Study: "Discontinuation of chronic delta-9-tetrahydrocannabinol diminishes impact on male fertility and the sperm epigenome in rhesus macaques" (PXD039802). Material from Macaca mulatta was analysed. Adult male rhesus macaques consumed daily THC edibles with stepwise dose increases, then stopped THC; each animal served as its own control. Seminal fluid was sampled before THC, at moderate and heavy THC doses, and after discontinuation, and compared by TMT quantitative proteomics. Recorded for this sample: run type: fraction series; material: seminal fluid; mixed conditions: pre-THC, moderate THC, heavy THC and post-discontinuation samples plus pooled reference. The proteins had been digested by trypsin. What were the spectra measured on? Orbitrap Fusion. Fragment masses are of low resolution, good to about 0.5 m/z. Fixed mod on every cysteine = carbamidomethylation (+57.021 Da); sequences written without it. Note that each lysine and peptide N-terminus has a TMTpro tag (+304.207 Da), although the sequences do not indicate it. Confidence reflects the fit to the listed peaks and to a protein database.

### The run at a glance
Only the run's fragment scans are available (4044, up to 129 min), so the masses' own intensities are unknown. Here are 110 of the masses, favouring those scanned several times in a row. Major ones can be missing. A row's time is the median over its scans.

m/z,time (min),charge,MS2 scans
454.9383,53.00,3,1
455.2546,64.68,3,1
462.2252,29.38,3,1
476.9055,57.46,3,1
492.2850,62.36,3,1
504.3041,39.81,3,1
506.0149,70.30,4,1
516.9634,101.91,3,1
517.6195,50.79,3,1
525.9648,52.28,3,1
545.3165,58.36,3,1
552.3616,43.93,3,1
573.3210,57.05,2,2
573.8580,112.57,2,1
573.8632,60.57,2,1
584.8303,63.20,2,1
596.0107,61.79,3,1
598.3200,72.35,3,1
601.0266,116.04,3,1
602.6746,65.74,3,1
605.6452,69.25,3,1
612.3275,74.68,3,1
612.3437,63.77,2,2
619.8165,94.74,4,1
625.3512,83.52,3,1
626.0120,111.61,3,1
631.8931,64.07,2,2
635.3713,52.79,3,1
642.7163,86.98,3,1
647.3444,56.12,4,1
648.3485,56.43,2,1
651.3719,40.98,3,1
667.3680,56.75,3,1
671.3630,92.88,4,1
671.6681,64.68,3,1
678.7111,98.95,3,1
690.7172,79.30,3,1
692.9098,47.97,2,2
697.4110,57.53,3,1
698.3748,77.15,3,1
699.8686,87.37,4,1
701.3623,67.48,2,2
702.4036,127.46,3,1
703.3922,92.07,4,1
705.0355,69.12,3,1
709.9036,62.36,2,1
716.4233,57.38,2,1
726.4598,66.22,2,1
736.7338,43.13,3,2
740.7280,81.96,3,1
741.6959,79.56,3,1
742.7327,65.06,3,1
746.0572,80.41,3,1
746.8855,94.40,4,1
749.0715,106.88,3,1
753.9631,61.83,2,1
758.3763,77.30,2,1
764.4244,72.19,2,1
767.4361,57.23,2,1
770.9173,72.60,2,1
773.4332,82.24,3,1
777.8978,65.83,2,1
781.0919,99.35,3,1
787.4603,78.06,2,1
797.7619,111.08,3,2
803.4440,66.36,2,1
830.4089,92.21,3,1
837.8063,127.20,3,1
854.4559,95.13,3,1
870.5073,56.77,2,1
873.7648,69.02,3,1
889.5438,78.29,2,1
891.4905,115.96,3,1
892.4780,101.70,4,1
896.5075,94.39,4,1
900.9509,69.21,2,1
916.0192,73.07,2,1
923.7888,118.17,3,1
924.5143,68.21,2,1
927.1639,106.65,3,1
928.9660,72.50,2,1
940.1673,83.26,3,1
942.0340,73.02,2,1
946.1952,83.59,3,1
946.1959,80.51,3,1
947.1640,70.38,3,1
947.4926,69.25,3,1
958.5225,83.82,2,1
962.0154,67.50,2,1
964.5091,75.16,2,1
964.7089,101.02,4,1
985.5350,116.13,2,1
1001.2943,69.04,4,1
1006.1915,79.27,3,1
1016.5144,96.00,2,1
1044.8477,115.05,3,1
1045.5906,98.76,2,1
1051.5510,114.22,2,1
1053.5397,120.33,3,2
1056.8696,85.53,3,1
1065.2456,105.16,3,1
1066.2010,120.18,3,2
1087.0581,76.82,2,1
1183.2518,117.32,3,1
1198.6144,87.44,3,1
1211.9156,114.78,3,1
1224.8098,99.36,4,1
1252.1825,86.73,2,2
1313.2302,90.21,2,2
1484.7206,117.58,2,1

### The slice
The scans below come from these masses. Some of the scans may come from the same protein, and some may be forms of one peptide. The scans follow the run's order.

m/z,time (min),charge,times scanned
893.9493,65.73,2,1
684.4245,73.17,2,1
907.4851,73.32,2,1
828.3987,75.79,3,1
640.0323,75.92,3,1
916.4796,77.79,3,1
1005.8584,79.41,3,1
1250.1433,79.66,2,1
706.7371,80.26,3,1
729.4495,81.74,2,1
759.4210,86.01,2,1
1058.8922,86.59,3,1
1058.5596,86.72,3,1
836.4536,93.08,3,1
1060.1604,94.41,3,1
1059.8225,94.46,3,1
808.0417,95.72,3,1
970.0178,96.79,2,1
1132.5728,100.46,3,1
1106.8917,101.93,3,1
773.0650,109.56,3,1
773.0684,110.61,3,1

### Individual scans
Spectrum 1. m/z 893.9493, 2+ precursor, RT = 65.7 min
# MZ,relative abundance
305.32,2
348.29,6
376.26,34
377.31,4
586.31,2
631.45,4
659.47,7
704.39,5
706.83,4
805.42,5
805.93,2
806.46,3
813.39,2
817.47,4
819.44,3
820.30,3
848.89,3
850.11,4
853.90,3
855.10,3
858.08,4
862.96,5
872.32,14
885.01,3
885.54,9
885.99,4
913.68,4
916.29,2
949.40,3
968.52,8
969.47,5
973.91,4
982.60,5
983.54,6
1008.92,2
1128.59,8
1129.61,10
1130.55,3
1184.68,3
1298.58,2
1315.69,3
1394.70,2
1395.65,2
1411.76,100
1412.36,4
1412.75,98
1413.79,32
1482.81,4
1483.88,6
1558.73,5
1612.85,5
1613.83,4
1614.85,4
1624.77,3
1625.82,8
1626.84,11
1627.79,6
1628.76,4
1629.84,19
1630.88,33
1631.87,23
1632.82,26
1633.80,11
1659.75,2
Marked peaks:
- 1411.76: y11
- 376.26: b1
- 968.52: y8
- 1128.59: y9
- 659.47: b3
- 348.29: a1
- 805.42: y7
- 1612.85: b11
- 969.47: y8 13C
- 982.60: b5
- 704.39: y6
- 377.31: b1 13C
- 631.45: a3
- 1613.83: b11 13C
- 819.44: b4
- 1184.68: b7
- 885.01: parent-H2O++
- 1395.65: y11-NH3 13C
- 1394.70: y11-NH3
- 586.31: y5-NH3
- 1298.58: b8
Sequence: APWCYTTNSQVR
ID confidence: 0.99
Also possible: none
From: Plasminogen (PLG, P12545)

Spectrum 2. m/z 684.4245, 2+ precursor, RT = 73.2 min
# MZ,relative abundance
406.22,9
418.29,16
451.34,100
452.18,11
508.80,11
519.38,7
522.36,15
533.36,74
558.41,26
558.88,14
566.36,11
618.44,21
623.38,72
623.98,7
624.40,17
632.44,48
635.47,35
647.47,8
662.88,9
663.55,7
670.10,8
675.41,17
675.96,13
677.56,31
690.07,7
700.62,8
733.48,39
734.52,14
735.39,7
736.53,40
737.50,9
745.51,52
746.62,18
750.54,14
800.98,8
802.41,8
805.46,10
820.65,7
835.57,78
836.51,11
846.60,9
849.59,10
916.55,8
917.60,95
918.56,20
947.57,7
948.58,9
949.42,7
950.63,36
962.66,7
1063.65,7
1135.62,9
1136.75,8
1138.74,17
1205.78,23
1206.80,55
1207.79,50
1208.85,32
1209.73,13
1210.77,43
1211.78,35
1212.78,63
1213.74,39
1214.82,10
Marked peaks:
- 451.34: y1
- 917.60: b6
- 835.57: y5
- 533.36: b2
- 623.38: y3
- 745.51: b4
- 632.44: b3
- 736.53: y4
- 950.63: y6
- 918.56: b6 13C
- 746.62: b4 13C
- 675.41: parent-H2O++
- 418.29: b1
- 452.18: y1 13C
- 836.51: y5 13C
- 566.36: y2
- 737.50: y4 13C
- 802.41: b5
Sequence: LDVIGDK
ID confidence: 0.99
Also possible: none
From: Cation-independent mannose-6-phosphate receptor (IGF2R, F6RDI1)

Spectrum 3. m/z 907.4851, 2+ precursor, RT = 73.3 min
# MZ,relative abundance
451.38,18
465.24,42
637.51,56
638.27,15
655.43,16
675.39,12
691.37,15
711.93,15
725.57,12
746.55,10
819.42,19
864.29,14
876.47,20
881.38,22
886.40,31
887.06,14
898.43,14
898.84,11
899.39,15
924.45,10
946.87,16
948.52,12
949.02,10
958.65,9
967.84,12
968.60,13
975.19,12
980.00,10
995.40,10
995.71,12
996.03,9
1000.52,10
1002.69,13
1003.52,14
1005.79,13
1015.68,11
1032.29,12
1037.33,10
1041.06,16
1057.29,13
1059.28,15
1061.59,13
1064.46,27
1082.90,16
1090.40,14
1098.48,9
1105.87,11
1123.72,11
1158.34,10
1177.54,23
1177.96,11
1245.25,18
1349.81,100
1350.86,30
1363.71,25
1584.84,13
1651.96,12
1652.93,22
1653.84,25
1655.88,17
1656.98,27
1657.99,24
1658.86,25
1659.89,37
Marked peaks:
- 1349.81: y9
- 637.51: y2
- 465.24: b1
- 1350.86: y9 13C
- 1064.46: b7
- 1363.71: b9
- 1177.54: b8
- 876.47: b5
- 819.42: b4
- 451.38: y1
- 691.37: b3
- 898.43: parent-H2O++
- 675.39: y9++
- 995.71: y6
- 1123.72: y7
Sequence: CPEQGGMIWK
ID confidence: 0.99
Also possible: none
From: C1GALT1-specific chaperone 1 (C1GALT1C1, F6TJI6)

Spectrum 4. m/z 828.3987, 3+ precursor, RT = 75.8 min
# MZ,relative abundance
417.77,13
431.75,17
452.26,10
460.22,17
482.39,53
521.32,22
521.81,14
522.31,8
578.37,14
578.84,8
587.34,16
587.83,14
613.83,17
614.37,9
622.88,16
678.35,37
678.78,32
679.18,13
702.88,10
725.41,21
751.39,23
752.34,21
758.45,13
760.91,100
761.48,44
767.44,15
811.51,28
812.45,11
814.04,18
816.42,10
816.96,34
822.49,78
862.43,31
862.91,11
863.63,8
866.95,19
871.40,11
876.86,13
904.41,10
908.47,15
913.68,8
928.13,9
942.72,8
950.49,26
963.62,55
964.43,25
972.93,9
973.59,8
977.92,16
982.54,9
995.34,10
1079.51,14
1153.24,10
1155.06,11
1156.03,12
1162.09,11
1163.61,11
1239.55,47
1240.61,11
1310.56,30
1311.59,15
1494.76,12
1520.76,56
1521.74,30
Marked peaks:
- 760.91: y13++
- 1520.76: y13
- 963.62: b5
- 482.39: b5++
- 1239.55: y10
- 678.35: y17+++
- 862.43: b4
- 1521.74: y13 13C
- 1310.56: y11
- 811.51: y14++
- 950.49: y8
- 964.43: b5 13C
- 751.39: y6
- 521.32: y4
- 725.41: b3
- 866.95: b12++
- 431.75: b4++
- 622.88: b8++
- 587.34: b7++ or y15+++
- 1311.59: y11 13C
- 767.44: b10++
- 908.47: b13-H2O++
- 1079.51: y9
- 758.45: b10-H2O++
- 1240.61: y10 13C
- 1155.06: b17++
- 452.26: b1
- 702.88: b9++
- 972.93: y16++ or b14-H2O++
Sequence: FSWHTPLACEQATECSVR
ID confidence: 0.99
Also possible: none
From: Cation-independent mannose-6-phosphate receptor (IGF2R, F6RDI1)

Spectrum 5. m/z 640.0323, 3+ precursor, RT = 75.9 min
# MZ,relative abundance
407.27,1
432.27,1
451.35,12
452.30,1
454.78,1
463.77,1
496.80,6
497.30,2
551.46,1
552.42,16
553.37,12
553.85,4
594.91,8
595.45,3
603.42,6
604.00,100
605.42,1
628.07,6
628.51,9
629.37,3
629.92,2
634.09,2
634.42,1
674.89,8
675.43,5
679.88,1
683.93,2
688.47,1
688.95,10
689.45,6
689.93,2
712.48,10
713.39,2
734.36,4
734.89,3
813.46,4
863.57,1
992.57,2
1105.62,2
Marked peaks:
- 604.00: b9++
- 552.42: y2
- 451.35: y1
- 712.48: y3
- 594.91: b9-H2O++
- 674.89: b10-H2O++
- 496.80: b7++
- 813.46: y4
- 734.36: b11++
- 634.09: parent-H2O+++
- 713.39: y3 13C
- 992.57: b7
- 452.30: y1 13C
- 863.57: b6
Sequence: TASSVIELTCTK
ID confidence: 0.99
Also possible: none
From: Cation-independent mannose-6-phosphate receptor (IGF2R, F6RDI1)

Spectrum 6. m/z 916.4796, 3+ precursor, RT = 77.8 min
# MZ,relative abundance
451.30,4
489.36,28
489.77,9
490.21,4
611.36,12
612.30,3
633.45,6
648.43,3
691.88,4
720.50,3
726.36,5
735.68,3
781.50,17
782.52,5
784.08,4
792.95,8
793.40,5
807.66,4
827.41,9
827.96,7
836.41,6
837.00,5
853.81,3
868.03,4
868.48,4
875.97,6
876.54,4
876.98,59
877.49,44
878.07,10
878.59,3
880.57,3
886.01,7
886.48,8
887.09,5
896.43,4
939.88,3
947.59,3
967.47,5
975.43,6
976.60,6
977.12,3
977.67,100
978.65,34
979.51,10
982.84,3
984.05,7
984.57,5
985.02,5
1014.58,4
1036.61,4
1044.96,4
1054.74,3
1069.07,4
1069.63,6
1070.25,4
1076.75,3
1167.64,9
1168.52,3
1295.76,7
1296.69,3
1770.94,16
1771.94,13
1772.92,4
Marked peaks:
- 977.67: y6
- 876.98: b14-H2O++
- 978.65: y6 13C
- 489.36: y6++
- 781.50: y4
- 1770.94: b14
- 1771.94: b14 13C
- 611.36: y2
- 827.41: b13-H2O++
- 1167.64: b8
- 792.95: b12++
- 886.01: b14++
- 984.05: b16++
- 1295.76: b9
- 633.45: b3
- 836.41: b13++
- 967.47: b6
- 782.52: y4 13C
- 1014.58: y16++
- 1069.07: b18++
- 451.30: y1
- 691.88: b10++
- 1036.61: b7-H2O
- 880.57: y5
- 1296.69: b9 13C
- 1076.75: y7
- 720.50: b4
- 612.30: y2 13C
- 1168.52: b8 13C
Sequence: SQISSCSLQSSDSVPVGLCK
ID confidence: 0.99
Also possible: none
From: Fetuin B (FETUB, F6ZZW1)

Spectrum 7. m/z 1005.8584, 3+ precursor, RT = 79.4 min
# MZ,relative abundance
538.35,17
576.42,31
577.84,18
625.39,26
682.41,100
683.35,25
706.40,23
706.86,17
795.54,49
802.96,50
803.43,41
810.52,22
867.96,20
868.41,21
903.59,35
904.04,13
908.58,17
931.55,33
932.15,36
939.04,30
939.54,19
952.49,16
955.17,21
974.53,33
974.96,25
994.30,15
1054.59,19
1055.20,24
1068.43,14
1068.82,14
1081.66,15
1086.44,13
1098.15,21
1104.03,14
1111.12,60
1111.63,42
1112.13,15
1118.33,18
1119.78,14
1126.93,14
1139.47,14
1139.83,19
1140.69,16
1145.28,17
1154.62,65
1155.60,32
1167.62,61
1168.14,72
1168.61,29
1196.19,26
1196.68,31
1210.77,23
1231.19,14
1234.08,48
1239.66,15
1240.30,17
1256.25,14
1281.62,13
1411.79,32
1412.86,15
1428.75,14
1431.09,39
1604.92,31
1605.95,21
Marked peaks:
- 682.41: y4
- 1154.62: b9
- 1167.62: b20++
- 1111.12: b19++
- 802.96: y13++
- 795.54: y5
- 903.59: b15++
- 974.53: b17++
- 931.55: y15++
- 1155.60: b9 13C
- 1411.79: b11
- 1604.92: y13
- 576.42: b3
- 939.04: b16++
- 1196.19: b21++
- 625.39: y3
- 683.35: y4 13C
- 1210.77: y9
- 810.52: b5
- 868.41: b14++
- 1605.95: y13 13C
- 1139.83: y8
- 1054.59: b18++
- 577.84: b9++
- 908.58: y6
- 538.35: y2
- 1140.69: y8 13C
- 1239.66: b22++
- 1412.86: b11 13C
- 1104.03: y19++
- 1256.25: y22++
- 1281.62: y10
Sequence: SLAPHGGTEPCPPEAAACLLGSSK
ID confidence: 0.99
Also possible: none
From: Cation-independent mannose-6-phosphate receptor (IGF2R, F6RDI1)

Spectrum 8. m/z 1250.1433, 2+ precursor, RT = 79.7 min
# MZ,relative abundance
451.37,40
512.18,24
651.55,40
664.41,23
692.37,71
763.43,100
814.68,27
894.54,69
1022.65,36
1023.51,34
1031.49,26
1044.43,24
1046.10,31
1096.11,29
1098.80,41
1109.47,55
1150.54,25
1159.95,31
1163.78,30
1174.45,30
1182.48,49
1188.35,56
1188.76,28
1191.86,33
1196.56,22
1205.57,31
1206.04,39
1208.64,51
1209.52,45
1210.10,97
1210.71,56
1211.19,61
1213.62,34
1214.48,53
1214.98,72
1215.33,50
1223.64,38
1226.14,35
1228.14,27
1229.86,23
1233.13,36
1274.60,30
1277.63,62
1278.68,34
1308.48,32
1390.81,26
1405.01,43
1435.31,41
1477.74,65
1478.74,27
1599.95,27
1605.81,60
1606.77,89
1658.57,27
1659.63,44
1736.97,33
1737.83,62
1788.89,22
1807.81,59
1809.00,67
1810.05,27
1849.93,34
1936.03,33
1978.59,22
Marked peaks:
- 763.43: b5
- 692.37: b4
- 894.54: b6
- 1809.00: y14 13C
- 1477.74: y10
- 1277.63: y8
- 1605.81: y12
- 1807.81: y14
- 1109.47: b9
- 451.37: y1
- 651.55: y3
- 1022.65: b8
- 1278.68: y8 13C
- 1736.97: y13
- 814.68: y4
- 1478.74: y10 13C
- 1390.81: y9
- 664.41: a4
Sequence: NSSVAMGASLSCSEYSLK
ID confidence: 0.99
Also possible: none
From: Copper homeostasis protein cutC homolog (CUTC, H9EMJ1)

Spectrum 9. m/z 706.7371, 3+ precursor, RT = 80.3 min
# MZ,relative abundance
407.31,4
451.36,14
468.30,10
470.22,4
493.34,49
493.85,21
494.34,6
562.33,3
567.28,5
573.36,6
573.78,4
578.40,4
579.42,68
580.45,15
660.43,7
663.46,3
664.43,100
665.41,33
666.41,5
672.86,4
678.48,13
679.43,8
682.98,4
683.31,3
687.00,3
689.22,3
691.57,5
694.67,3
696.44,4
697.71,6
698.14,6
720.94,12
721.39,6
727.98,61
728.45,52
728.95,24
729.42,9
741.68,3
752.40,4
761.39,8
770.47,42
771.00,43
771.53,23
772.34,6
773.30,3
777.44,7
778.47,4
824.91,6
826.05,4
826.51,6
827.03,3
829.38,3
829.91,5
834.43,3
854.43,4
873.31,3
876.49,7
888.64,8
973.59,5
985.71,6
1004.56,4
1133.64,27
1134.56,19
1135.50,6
Marked peaks:
- 664.43: b3 or b9++
- 579.42: y2
- 727.98: y10++
- 493.34: y6++
- 770.47: b11++
- 1133.64: b7
- 1134.56: b7 13C
- 580.45: y2 13C
- 451.36: y1
- 678.48: y3
- 720.94: b10++
- 468.30: b1
- 888.64: y5
- 761.39: b4
- 660.43: y3-H2O
- 777.44: y11++
- 985.71: y6
- 573.36: y7++
- 567.28: b7++
- 973.59: b6
- 834.43: b12++
Sequence: YPVPPDCPPLVQK
ID confidence: 0.99
Also possible: none
From: Beta-mannosidase (MANBA, A0A1D5QDB9)

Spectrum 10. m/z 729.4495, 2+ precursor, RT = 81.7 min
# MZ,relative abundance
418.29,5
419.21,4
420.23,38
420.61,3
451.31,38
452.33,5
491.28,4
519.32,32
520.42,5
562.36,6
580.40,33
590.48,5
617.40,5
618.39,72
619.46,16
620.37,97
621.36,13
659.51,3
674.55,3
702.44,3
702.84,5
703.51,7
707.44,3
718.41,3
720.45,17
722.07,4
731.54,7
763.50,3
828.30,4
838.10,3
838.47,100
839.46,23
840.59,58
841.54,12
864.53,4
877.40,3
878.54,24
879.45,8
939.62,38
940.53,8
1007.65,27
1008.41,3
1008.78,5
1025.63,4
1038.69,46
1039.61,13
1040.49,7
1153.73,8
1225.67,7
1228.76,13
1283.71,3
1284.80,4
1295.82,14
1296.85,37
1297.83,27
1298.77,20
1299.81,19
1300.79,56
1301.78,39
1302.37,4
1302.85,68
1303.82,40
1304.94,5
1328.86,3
Marked peaks:
- 618.39: b3
- 840.59: y4
- 1038.69: y6
- 420.23: b1
- 451.31: y1
- 939.62: y5
- 580.40: y2
- 519.32: b2
- 1007.65: b6
- 878.54: b5
- 720.45: parent-H2O++
- 619.46: b3 13C
- 1039.61: y6 13C
- 841.54: y4 13C
- 879.45: b5 13C
- 940.53: y5 13C
- 703.51: a4
- 731.54: b4
- 562.36: y2-H2O
- 590.48: a3
- 520.42: b2 13C
- 452.33: y1 13C
- 491.28: a2
Sequence: DVVLFEK
ID confidence: 0.99
Also possible: none
From: Plasminogen (PLG, P12545)

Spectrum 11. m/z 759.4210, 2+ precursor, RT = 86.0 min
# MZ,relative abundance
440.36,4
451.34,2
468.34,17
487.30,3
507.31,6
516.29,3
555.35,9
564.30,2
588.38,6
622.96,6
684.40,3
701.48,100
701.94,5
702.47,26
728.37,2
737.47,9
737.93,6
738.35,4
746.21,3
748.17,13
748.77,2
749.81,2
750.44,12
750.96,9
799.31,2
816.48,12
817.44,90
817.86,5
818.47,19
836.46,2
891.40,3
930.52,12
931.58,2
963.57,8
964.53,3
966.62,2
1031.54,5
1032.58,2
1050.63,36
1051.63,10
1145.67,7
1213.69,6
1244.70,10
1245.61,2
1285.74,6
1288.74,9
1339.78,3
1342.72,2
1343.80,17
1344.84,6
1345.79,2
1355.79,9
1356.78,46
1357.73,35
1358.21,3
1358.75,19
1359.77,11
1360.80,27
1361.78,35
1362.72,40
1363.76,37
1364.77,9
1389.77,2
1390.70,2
Marked peaks:
- 701.48: y6
- 817.44: b4
- 1050.63: y9
- 702.47: b3
- 468.34: b1
- 1343.80: b9
- 930.52: b5
- 750.44: parent-H2O++
- 816.48: y7
- 1244.70: b8
- 1051.63: y9 13C
- 555.35: b2
- 963.57: y8
- 1145.67: b7
- 1344.84: b9 13C
- 588.38: y5
- 1031.54: b6
- 440.36: a1
- 684.40: b3-H2O
- 487.30: y4
- 964.53: y8 13C
- 931.58: b5 13C
- 1245.61: b8 13C
Sequence: YSFDITNVVR
ID confidence: 0.99
Also possible: none
From: Beta-mannosidase (MANBA, A0A1D5QDB9)

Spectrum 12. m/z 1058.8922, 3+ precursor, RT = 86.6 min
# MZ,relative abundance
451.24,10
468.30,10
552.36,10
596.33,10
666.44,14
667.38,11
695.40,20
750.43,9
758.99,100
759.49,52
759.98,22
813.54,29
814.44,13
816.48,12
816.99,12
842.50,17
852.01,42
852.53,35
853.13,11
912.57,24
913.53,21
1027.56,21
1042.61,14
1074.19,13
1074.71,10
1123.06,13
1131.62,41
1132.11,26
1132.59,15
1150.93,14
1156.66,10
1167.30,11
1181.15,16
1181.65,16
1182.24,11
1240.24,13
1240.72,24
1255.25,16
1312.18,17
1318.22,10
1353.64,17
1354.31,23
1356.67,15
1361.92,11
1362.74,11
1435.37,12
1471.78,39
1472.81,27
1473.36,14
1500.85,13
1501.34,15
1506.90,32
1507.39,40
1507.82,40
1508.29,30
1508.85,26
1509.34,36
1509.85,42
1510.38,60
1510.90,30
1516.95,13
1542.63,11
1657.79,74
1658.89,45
Marked peaks:
- 758.99: y8++
- 1657.79: b13
- 1658.89: b13 13C
- 852.01: y10++
- 1471.78: b11
- 813.54: y4
- 1472.81: b11 13C
- 912.57: y5
- 1027.56: y6
- 695.40: b4
- 842.50: b5
- 1181.15: b17++
- 1356.67: b10
- 1042.61: b7
- 666.44: y3
- 1074.19: b15++
- 1240.24: y17++
- 1516.95: y8
- 814.44: y4 13C
- 816.48: y9++
- 1542.63: b12
- 552.36: y2
- 451.24: y1
- 1318.22: y19++
- 596.33: b3
- 468.30: b1
- 1156.66: b8
Sequence: YAGVFAENAEDADGKDVFNTK selected as M+1
ID confidence: 0.65
Also possible: YAGVFAEN[+0.9840]AEDADGKDVFNTK (confidence 0.05)
From: C1GALT1-specific chaperone 1 (C1GALT1C1, F6TJI6), if the peptide is right

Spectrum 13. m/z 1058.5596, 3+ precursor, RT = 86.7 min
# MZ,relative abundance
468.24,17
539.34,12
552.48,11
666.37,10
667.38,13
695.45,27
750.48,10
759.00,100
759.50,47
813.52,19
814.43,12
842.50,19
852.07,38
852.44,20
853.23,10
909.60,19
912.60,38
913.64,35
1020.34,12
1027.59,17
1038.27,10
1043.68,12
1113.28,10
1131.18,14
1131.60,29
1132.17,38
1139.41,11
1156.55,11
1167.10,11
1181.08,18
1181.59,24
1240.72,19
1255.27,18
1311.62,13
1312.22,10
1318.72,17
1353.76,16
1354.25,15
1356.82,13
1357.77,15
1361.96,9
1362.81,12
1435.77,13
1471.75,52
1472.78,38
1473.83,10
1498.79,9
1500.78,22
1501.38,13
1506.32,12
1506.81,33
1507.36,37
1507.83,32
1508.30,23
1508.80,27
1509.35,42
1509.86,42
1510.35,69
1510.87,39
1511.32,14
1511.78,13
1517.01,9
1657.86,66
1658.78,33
Marked peaks:
- 759.00: y8++
- 1657.86: b13
- 1471.75: b11
- 912.60: y5
- 852.07: y10++
- 1472.78: b11 13C
- 1658.78: b13 13C
- 695.45: b4
- 1181.59: b17++
- 813.52: y4
- 842.50: b5
- 909.60: y11++
- 1027.59: y6
- 468.24: b1
- 1131.18: y15++
- 1356.82: b10
- 1311.62: b19++
- 539.34: b2
- 814.43: y4 13C
- 552.48: y2
- 1156.55: b8
- 666.37: y3
- 1517.01: y8
Sequence: YAGVFAENAEDADGKDVFNTK
ID confidence: 0.99
Also possible: none
From: C1GALT1-specific chaperone 1 (C1GALT1C1, F6TJI6)

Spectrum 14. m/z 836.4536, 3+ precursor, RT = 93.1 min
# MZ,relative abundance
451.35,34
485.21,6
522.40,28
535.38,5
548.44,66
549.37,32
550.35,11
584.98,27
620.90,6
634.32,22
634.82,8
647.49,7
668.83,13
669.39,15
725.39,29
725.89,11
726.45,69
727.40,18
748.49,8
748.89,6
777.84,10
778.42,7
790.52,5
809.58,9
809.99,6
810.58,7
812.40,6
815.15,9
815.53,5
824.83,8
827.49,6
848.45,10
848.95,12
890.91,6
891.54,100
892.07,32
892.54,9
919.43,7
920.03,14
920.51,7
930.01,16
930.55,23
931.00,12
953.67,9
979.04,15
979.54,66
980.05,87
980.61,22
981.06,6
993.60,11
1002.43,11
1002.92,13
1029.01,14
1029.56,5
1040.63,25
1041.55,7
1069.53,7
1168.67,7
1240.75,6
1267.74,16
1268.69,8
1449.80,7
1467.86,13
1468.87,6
Marked peaks:
- 891.54: b14++
- 980.05: y16++
- 726.45: y4
- 548.44: b2
- 451.35: y1
- 549.37: b2 13C
- 725.39: b11-H2O++
- 522.40: y2
- 584.98: b8++
- 1040.63: y7
- 634.32: b9++
- 727.40: y4 13C
- 1267.74: b9
- 669.39: y3
- 920.03: b15++
- 1029.01: b17++
- 1467.86: b11
- 668.83: b10-H2O++
- 993.60: b16++
- 777.84: b12++
- 953.67: y6
- 1268.69: b9 13C
- 1168.67: b8
- 1069.53: b7
- 1449.80: b11-H2O
- 1468.87: b11 13C
- 620.90: y9++
- 1240.75: y9
Sequence: DQGSFTEVVSISNLGM[+15.9949]AK
ID confidence: 0.99
Also possible: none
From: Cation-independent mannose-6-phosphate receptor (IGF2R, F6RDI1)

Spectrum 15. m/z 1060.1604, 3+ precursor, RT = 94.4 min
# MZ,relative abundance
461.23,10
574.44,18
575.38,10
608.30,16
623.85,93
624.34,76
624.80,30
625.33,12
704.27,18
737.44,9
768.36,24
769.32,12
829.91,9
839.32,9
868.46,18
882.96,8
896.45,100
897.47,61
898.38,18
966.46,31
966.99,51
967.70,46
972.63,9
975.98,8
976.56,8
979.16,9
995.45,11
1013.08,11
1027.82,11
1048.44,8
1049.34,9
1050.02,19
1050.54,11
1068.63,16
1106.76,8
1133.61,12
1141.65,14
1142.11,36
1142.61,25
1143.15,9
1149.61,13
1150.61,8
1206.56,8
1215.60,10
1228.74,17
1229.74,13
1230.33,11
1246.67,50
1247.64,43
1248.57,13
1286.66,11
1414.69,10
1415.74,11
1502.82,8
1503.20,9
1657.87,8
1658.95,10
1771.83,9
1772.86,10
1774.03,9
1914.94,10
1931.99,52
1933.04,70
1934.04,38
Marked peaks:
- 896.45: y8
- 623.85: y12++
- 1933.04: b14 13C
- 897.47: y8 13C
- 1931.99: b14
- 1246.67: y12
- 1247.64: y12 13C
- 966.46: b14++
- 768.36: y6
- 574.44: b3
- 868.46: b5
- 704.27: y13++
- 1228.74: b8
- 1068.63: b7
- 608.30: y5
- 1141.65: b18++
- 1229.74: b8 13C
- 1149.61: y11
- 769.32: y6 13C
- 1050.54: b7-H2O
- 995.45: y9
- 1772.86: b13 13C
- 461.23: y4
- 1658.95: b12 13C
- 1414.69: b10
- 1771.83: b13
- 737.44: b4
- 839.32: y7
- 1657.87: b12
- 1150.61: y11 13C
Sequence: GLVYMSICGENENCPPGVGACFGQTR selected as M+1
ID confidence: 0.70
Also possible: GLVYMSICGEN[+0.9840]ENCPPGVGACFGQTR (confidence 0.15); GLVYMSICGENEN[+0.9840]CPPGVGACFGQTR (confidence 0.05)
From: Cation-independent mannose-6-phosphate receptor (IGF2R, F6RDI1)

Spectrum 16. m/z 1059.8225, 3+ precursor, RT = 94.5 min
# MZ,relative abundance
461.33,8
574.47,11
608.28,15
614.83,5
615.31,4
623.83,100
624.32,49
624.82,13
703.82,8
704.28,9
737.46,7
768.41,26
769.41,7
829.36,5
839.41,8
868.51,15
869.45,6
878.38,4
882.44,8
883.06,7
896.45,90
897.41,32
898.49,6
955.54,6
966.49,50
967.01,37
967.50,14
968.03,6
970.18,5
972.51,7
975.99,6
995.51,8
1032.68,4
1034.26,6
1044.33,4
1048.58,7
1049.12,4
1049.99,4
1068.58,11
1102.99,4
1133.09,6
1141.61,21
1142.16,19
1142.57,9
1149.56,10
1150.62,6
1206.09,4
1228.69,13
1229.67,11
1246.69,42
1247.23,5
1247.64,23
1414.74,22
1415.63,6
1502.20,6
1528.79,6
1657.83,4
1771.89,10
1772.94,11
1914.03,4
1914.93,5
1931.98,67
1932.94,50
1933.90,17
Marked peaks:
- 623.83: y12++
- 896.45: y8
- 1931.98: b14
- 966.49: b14++
- 1932.94: b14 13C
- 1246.69: y12
- 897.41: y8 13C
- 768.41: y6
- 1414.74: b10
- 1141.61: b18++
- 608.28: y5
- 868.51: b5
- 1228.69: b8
- 1068.58: b7
- 574.47: b3
- 1229.67: b8 13C
- 1772.94: b13 13C
- 1149.56: y11
- 1771.89: b13
- 704.28: y13++
- 839.41: y7
- 995.51: y9
- 882.44: y16++
- 461.33: y4
- 769.41: y6 13C
- 737.46: b4
- 869.45: b5 13C
- 1150.62: y11 13C
- 1528.79: b11
- 955.54: b6
- 1415.63: b10 13C
- 1502.20: b25++
- 878.38: y8-H2O
- 1657.83: b12
- 1102.99: y20-H2O++
Sequence: GLVYMSICGENENCPPGVGACFGQTR
ID confidence: 0.99
Also possible: none
From: Cation-independent mannose-6-phosphate receptor (IGF2R, F6RDI1)

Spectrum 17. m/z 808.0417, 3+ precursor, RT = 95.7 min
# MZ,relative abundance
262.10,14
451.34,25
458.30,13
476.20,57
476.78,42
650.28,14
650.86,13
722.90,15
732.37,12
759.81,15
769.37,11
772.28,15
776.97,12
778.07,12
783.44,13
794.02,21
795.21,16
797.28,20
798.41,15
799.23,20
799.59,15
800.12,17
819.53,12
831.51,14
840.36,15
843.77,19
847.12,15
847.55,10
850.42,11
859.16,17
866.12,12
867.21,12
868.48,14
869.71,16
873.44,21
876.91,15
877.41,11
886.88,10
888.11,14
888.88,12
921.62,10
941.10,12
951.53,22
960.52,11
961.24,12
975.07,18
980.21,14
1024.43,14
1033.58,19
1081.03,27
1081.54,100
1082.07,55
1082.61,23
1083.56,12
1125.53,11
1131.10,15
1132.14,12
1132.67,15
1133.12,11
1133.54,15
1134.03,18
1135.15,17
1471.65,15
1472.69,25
Marked peaks:
- 476.20: b5++
- 1081.03: b14++
- 951.53: b5
- 794.02: y12++
- 797.28: y6
- 722.90: b9-H2O++
- 1471.65: y11
- 262.10: y2
- 650.28: y5
- 819.53: b4-NH3
- 960.52: y7
- 850.42: y13++
- 921.62: b12-H2O++
- 886.88: b11++
Sequence: RFDIDSCTYYFSWDSR
ID confidence: 0.90
Also possible: none
From: Cation-independent mannose-6-phosphate receptor (IGF2R, F6RDI1)

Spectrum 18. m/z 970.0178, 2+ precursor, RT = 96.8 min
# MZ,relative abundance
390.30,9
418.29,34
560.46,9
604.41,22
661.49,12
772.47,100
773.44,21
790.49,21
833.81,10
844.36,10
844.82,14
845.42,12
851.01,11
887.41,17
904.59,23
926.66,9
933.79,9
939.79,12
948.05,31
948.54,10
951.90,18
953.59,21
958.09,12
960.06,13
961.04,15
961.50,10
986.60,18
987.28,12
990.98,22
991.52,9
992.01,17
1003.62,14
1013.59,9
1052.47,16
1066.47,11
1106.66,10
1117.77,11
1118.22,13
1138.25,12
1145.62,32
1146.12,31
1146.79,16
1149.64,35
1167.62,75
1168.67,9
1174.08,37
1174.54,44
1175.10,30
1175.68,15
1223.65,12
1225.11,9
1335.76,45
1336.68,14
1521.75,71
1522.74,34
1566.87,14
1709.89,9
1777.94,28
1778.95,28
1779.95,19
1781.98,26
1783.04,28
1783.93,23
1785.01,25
Marked peaks:
- 772.47: y7
- 1167.62: b7
- 1521.75: y13
- 1335.76: y12
- 1149.64: y10
- 418.29: b1
- 1522.74: y13 13C
- 604.41: b2
- 790.49: b4
- 773.44: y7 13C
- 953.59: b5
- 986.60: y9
- 887.41: y8
- 1052.47: b6
- 961.04: parent-H2O++
- 1566.87: b11
- 1336.68: y12 13C
- 661.49: b3
- 390.30: a1
- 1168.67: b7 13C
Sequence: LWGEYVDATNLTPR
ID confidence: 0.99
Also possible: none
From: Beta-hexosaminidase (HEXB, A0A5F7ZGX4)

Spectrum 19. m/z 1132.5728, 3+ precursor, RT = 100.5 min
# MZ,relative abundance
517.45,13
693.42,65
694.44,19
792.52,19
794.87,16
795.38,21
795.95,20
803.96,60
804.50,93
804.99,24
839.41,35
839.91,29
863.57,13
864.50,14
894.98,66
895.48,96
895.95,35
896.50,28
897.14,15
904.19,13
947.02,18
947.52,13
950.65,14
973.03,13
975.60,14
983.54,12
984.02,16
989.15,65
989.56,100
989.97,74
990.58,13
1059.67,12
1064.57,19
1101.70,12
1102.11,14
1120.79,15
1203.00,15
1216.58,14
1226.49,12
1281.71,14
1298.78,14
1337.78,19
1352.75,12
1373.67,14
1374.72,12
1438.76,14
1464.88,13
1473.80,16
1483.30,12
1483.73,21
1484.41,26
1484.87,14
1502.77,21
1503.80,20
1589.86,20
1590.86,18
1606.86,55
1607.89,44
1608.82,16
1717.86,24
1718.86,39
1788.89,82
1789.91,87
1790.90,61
Marked peaks:
- 895.48: b13++
- 804.50: b5
- 693.42: y3
- 803.96: y13++
- 1606.86: y13
- 1607.89: y13 13C
- 1718.86: b12
- 839.41: y14++
- 1502.77: b10
- 1589.86: b11 or y13-NH3
- 1503.80: b10 13C
- 1337.78: y10
- 792.52: y4
- 694.44: y3 13C
- 1064.57: y7
- 1373.67: b9
- 1102.11: b18++
- 1216.58: y20++
- 950.65: y6
- 1438.76: y11
- 863.57: y5
- 904.19: y15++
- 517.45: b2
- 947.52: y16++
- 1374.72: b9 13C
Sequence: LVSVTCDFFESQ[+0.9840]APATGSENSAVNQK
ID confidence: 0.65
Also possible: LVSVTCDFFESQAPATGSENSAVNQK selected as M+1 (confidence 0.25)
The extra dalton could be deamidation or an isotope peak.
From: Fetuin B (FETUB, F6ZZW1)

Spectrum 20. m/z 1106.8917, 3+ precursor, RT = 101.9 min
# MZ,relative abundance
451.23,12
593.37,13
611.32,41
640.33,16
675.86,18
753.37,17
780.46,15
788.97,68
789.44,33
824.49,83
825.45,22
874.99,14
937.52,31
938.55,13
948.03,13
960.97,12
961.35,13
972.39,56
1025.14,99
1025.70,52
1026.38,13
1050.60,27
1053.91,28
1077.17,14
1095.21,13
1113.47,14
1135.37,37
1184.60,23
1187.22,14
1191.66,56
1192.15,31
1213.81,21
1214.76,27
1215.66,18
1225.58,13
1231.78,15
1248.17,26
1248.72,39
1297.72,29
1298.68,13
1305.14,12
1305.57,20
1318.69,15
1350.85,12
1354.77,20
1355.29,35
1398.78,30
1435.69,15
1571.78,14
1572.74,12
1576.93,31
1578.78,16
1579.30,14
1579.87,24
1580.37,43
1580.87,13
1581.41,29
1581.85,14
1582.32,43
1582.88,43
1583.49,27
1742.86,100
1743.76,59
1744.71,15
Marked peaks:
- 1742.86: b13
- 824.49: y4
- 788.97: y10++
- 1743.76: b13 13C
- 1191.66: b18++
- 611.32: y2
- 1135.37: b17++
- 937.52: y5
- 1576.93: y10
- 1398.78: b9
- 1297.72: b8
- 1053.91: b16++
- 1050.60: y6
- 1248.17: b19++
- 1184.60: b7
- 825.45: y4 13C
- 1213.81: y7
- 1354.77: b21++
- 1305.57: b20++
- 675.86: y8++
- 780.46: b4-H2O
- 1113.47: b6
- 874.99: y12++
- 1298.68: b8 13C
- 938.55: y5 13C
- 961.35: y14++
- 593.37: y2-H2O
- 1350.85: y8
- 451.23: y1
Sequence: YSENWEAITATGDPEHYLINVCK
ID confidence: 0.99
Also possible: none
From: Cation-independent mannose-6-phosphate receptor (IGF2R, F6RDI1)

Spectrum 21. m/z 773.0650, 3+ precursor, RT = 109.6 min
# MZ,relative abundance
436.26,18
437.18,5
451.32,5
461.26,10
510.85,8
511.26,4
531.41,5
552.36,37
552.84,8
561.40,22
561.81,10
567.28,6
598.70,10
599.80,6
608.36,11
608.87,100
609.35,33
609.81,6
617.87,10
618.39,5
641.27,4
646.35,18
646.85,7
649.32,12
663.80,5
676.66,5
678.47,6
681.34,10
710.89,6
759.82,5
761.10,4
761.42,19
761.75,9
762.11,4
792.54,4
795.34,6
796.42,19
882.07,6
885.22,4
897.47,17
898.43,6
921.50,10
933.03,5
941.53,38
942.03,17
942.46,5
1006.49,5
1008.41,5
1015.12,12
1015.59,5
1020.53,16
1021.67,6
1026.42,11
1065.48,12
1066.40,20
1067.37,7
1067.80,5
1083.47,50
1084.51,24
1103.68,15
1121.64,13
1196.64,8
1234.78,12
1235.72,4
Marked peaks:
- 608.87: b8-H2O++
- 1083.47: y9
- 941.53: b14++
- 1084.51: y9 13C
- 561.40: b7++
- 1066.40: y9-NH3
- 761.42: b11++
- 796.42: y6
- 436.26: y3
- 646.35: b9++
- 897.47: y7
- 1020.53: b6
- 1103.68: b7-H2O
- 1121.64: b7
- 1065.48: y9-H2O
- 1234.78: b8
- 649.32: y11++
- 1015.12: b15++
- 1026.42: y8
- 617.87: b8++
- 598.70: y10++
- 681.34: y5
- 461.26: b5++
- 921.50: b5
- 510.85: b6++
- 1196.64: y10
- 1067.37: y9-NH3 13C
- 710.89: b10++
- 567.28: y4
- 678.47: b3
- 898.43: y7 13C
- 1021.67: b6 13C
- 1008.41: y8-H2O
- 531.41: b2
- 437.18: y3 13C
- 792.54: b4
- 1235.72: b8 13C
Sequence: ILFNEVTIGETDNMFNR
ID confidence: 0.99
Also possible: none
From: Beta-mannosidase (MANBA, A0A1D5QDB9)

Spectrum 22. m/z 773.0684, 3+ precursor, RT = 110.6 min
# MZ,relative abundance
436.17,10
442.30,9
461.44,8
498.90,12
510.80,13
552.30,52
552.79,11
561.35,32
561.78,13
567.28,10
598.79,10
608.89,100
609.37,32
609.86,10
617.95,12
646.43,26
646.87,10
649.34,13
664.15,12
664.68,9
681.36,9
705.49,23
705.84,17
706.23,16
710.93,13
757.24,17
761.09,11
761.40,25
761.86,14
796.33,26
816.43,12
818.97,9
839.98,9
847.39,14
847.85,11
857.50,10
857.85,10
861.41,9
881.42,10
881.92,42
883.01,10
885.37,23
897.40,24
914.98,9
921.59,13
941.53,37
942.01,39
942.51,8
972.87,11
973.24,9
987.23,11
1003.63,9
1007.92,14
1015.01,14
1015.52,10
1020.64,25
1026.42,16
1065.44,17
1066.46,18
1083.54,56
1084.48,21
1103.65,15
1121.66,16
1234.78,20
The same precursor as scan 21. Shared peaks include scan 21's y4, y5, y6, y7, y8, y9, y10++ and y11++.
Marked peaks:
- 608.89: b8-H2O++
- 1083.54: y9
- 941.53: b14++
- 561.35: b7++
- 796.33: y6
- 646.43: b9++
- 761.40: b11++
- 1020.64: b6
- 897.40: y7
- 1084.48: y9 13C
- 1234.78: b8
- 1026.42: y8
- 1121.66: b7
- 1103.65: b7-H2O
- 1015.01: b15++
- 710.93: b10++
- 921.59: b5
- 649.34: y11++
- 617.95: b8++
- 436.17: y3
- 567.28: y4
- 598.79: y10++
- 1003.63: b6-NH3
- 818.97: b12++
- 681.36: y5
Sequence: ILFNEVTIGETDNMFNR
ID confidence: 0.99
Also possible: none
From: Beta-mannosidase (MANBA, A0A1D5QDB9)

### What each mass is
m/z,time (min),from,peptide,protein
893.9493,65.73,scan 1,APWCYTTNSQVR,PLG
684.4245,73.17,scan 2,LDVIGDK,IGF2R
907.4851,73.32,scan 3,CPEQGGMIWK,C1GALT1C1
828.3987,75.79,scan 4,FSWHTPLACEQATECSVR,IGF2R
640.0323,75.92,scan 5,TASSVIELTCTK,IGF2R
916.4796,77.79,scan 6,SQISSCSLQSSDSVPVGLCK,FETUB
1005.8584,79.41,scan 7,SLAPHGGTEPCPPEAAACLLGSSK,IGF2R
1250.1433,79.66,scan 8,NSSVAMGASLSCSEYSLK,CUTC
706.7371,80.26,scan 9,YPVPPDCPPLVQK,MANBA
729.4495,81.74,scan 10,DVVLFEK,PLG
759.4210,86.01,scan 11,YSFDITNVVR,MANBA
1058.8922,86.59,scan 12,YAGVFAENAEDADGKDVFNTK selected as M+1 (uncertain),"C1GALT1C1, if the peptide is right"
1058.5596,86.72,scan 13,YAGVFAENAEDADGKDVFNTK,C1GALT1C1
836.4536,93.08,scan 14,DQGSFTEVVSISNLGM[+15.9949]AK,IGF2R
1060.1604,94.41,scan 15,GLVYMSICGENENCPPGVGACFGQTR selected as M+1 (modification uncertain),IGF2R
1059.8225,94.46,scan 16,GLVYMSICGENENCPPGVGACFGQTR,IGF2R
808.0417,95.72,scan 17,RFDIDSCTYYFSWDSR,IGF2R
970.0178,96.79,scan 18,LWGEYVDATNLTPR,HEXB
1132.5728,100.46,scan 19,LVSVTCDFFESQ[+0.9840]APATGSENSAVNQK (uncertain),FETUB
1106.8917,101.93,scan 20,YSENWEAITATGDPEHYLINVCK,IGF2R
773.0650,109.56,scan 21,ILFNEVTIGETDNMFNR,MANBA
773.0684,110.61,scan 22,ILFNEVTIGETDNMFNR,MANBA

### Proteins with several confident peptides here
- Scans 1 and 10: 2 peptides of Plasminogen (PLG, P12545). These scans cover residues 90-96 and 332-343 of its 810 residues.
- Scans 2, 4, 5, 7, 14, 15, 16, 17 and 20: 8 peptides of Cation-independent mannose-6-phosphate receptor (IGF2R, F6RDI1). These scans cover residues 837-854, 1387-1433, 1546-1571, 1638-1655, 2065-2071, 2087-2098 and 2107-2122 of its 2491 residues.
- Scans 3 and 13: 2 peptides of C1GALT1-specific chaperone 1 (C1GALT1C1, F6TJI6). These scans cover residues 207-216 and 229-249 of its 318 residues. Scan 12 may belong here too.
- Scans 6 and 19: 2 peptides of Fetuin B (FETUB, F6ZZW1). These scans cover residues 219-238 and 249-274 of its 427 residues.
- Scans 9, 11, 21 and 22: 3 peptides of Beta-mannosidase (MANBA, A0A1D5QDB9). These scans cover residues 109-135 and 161-173 of its 919 residues.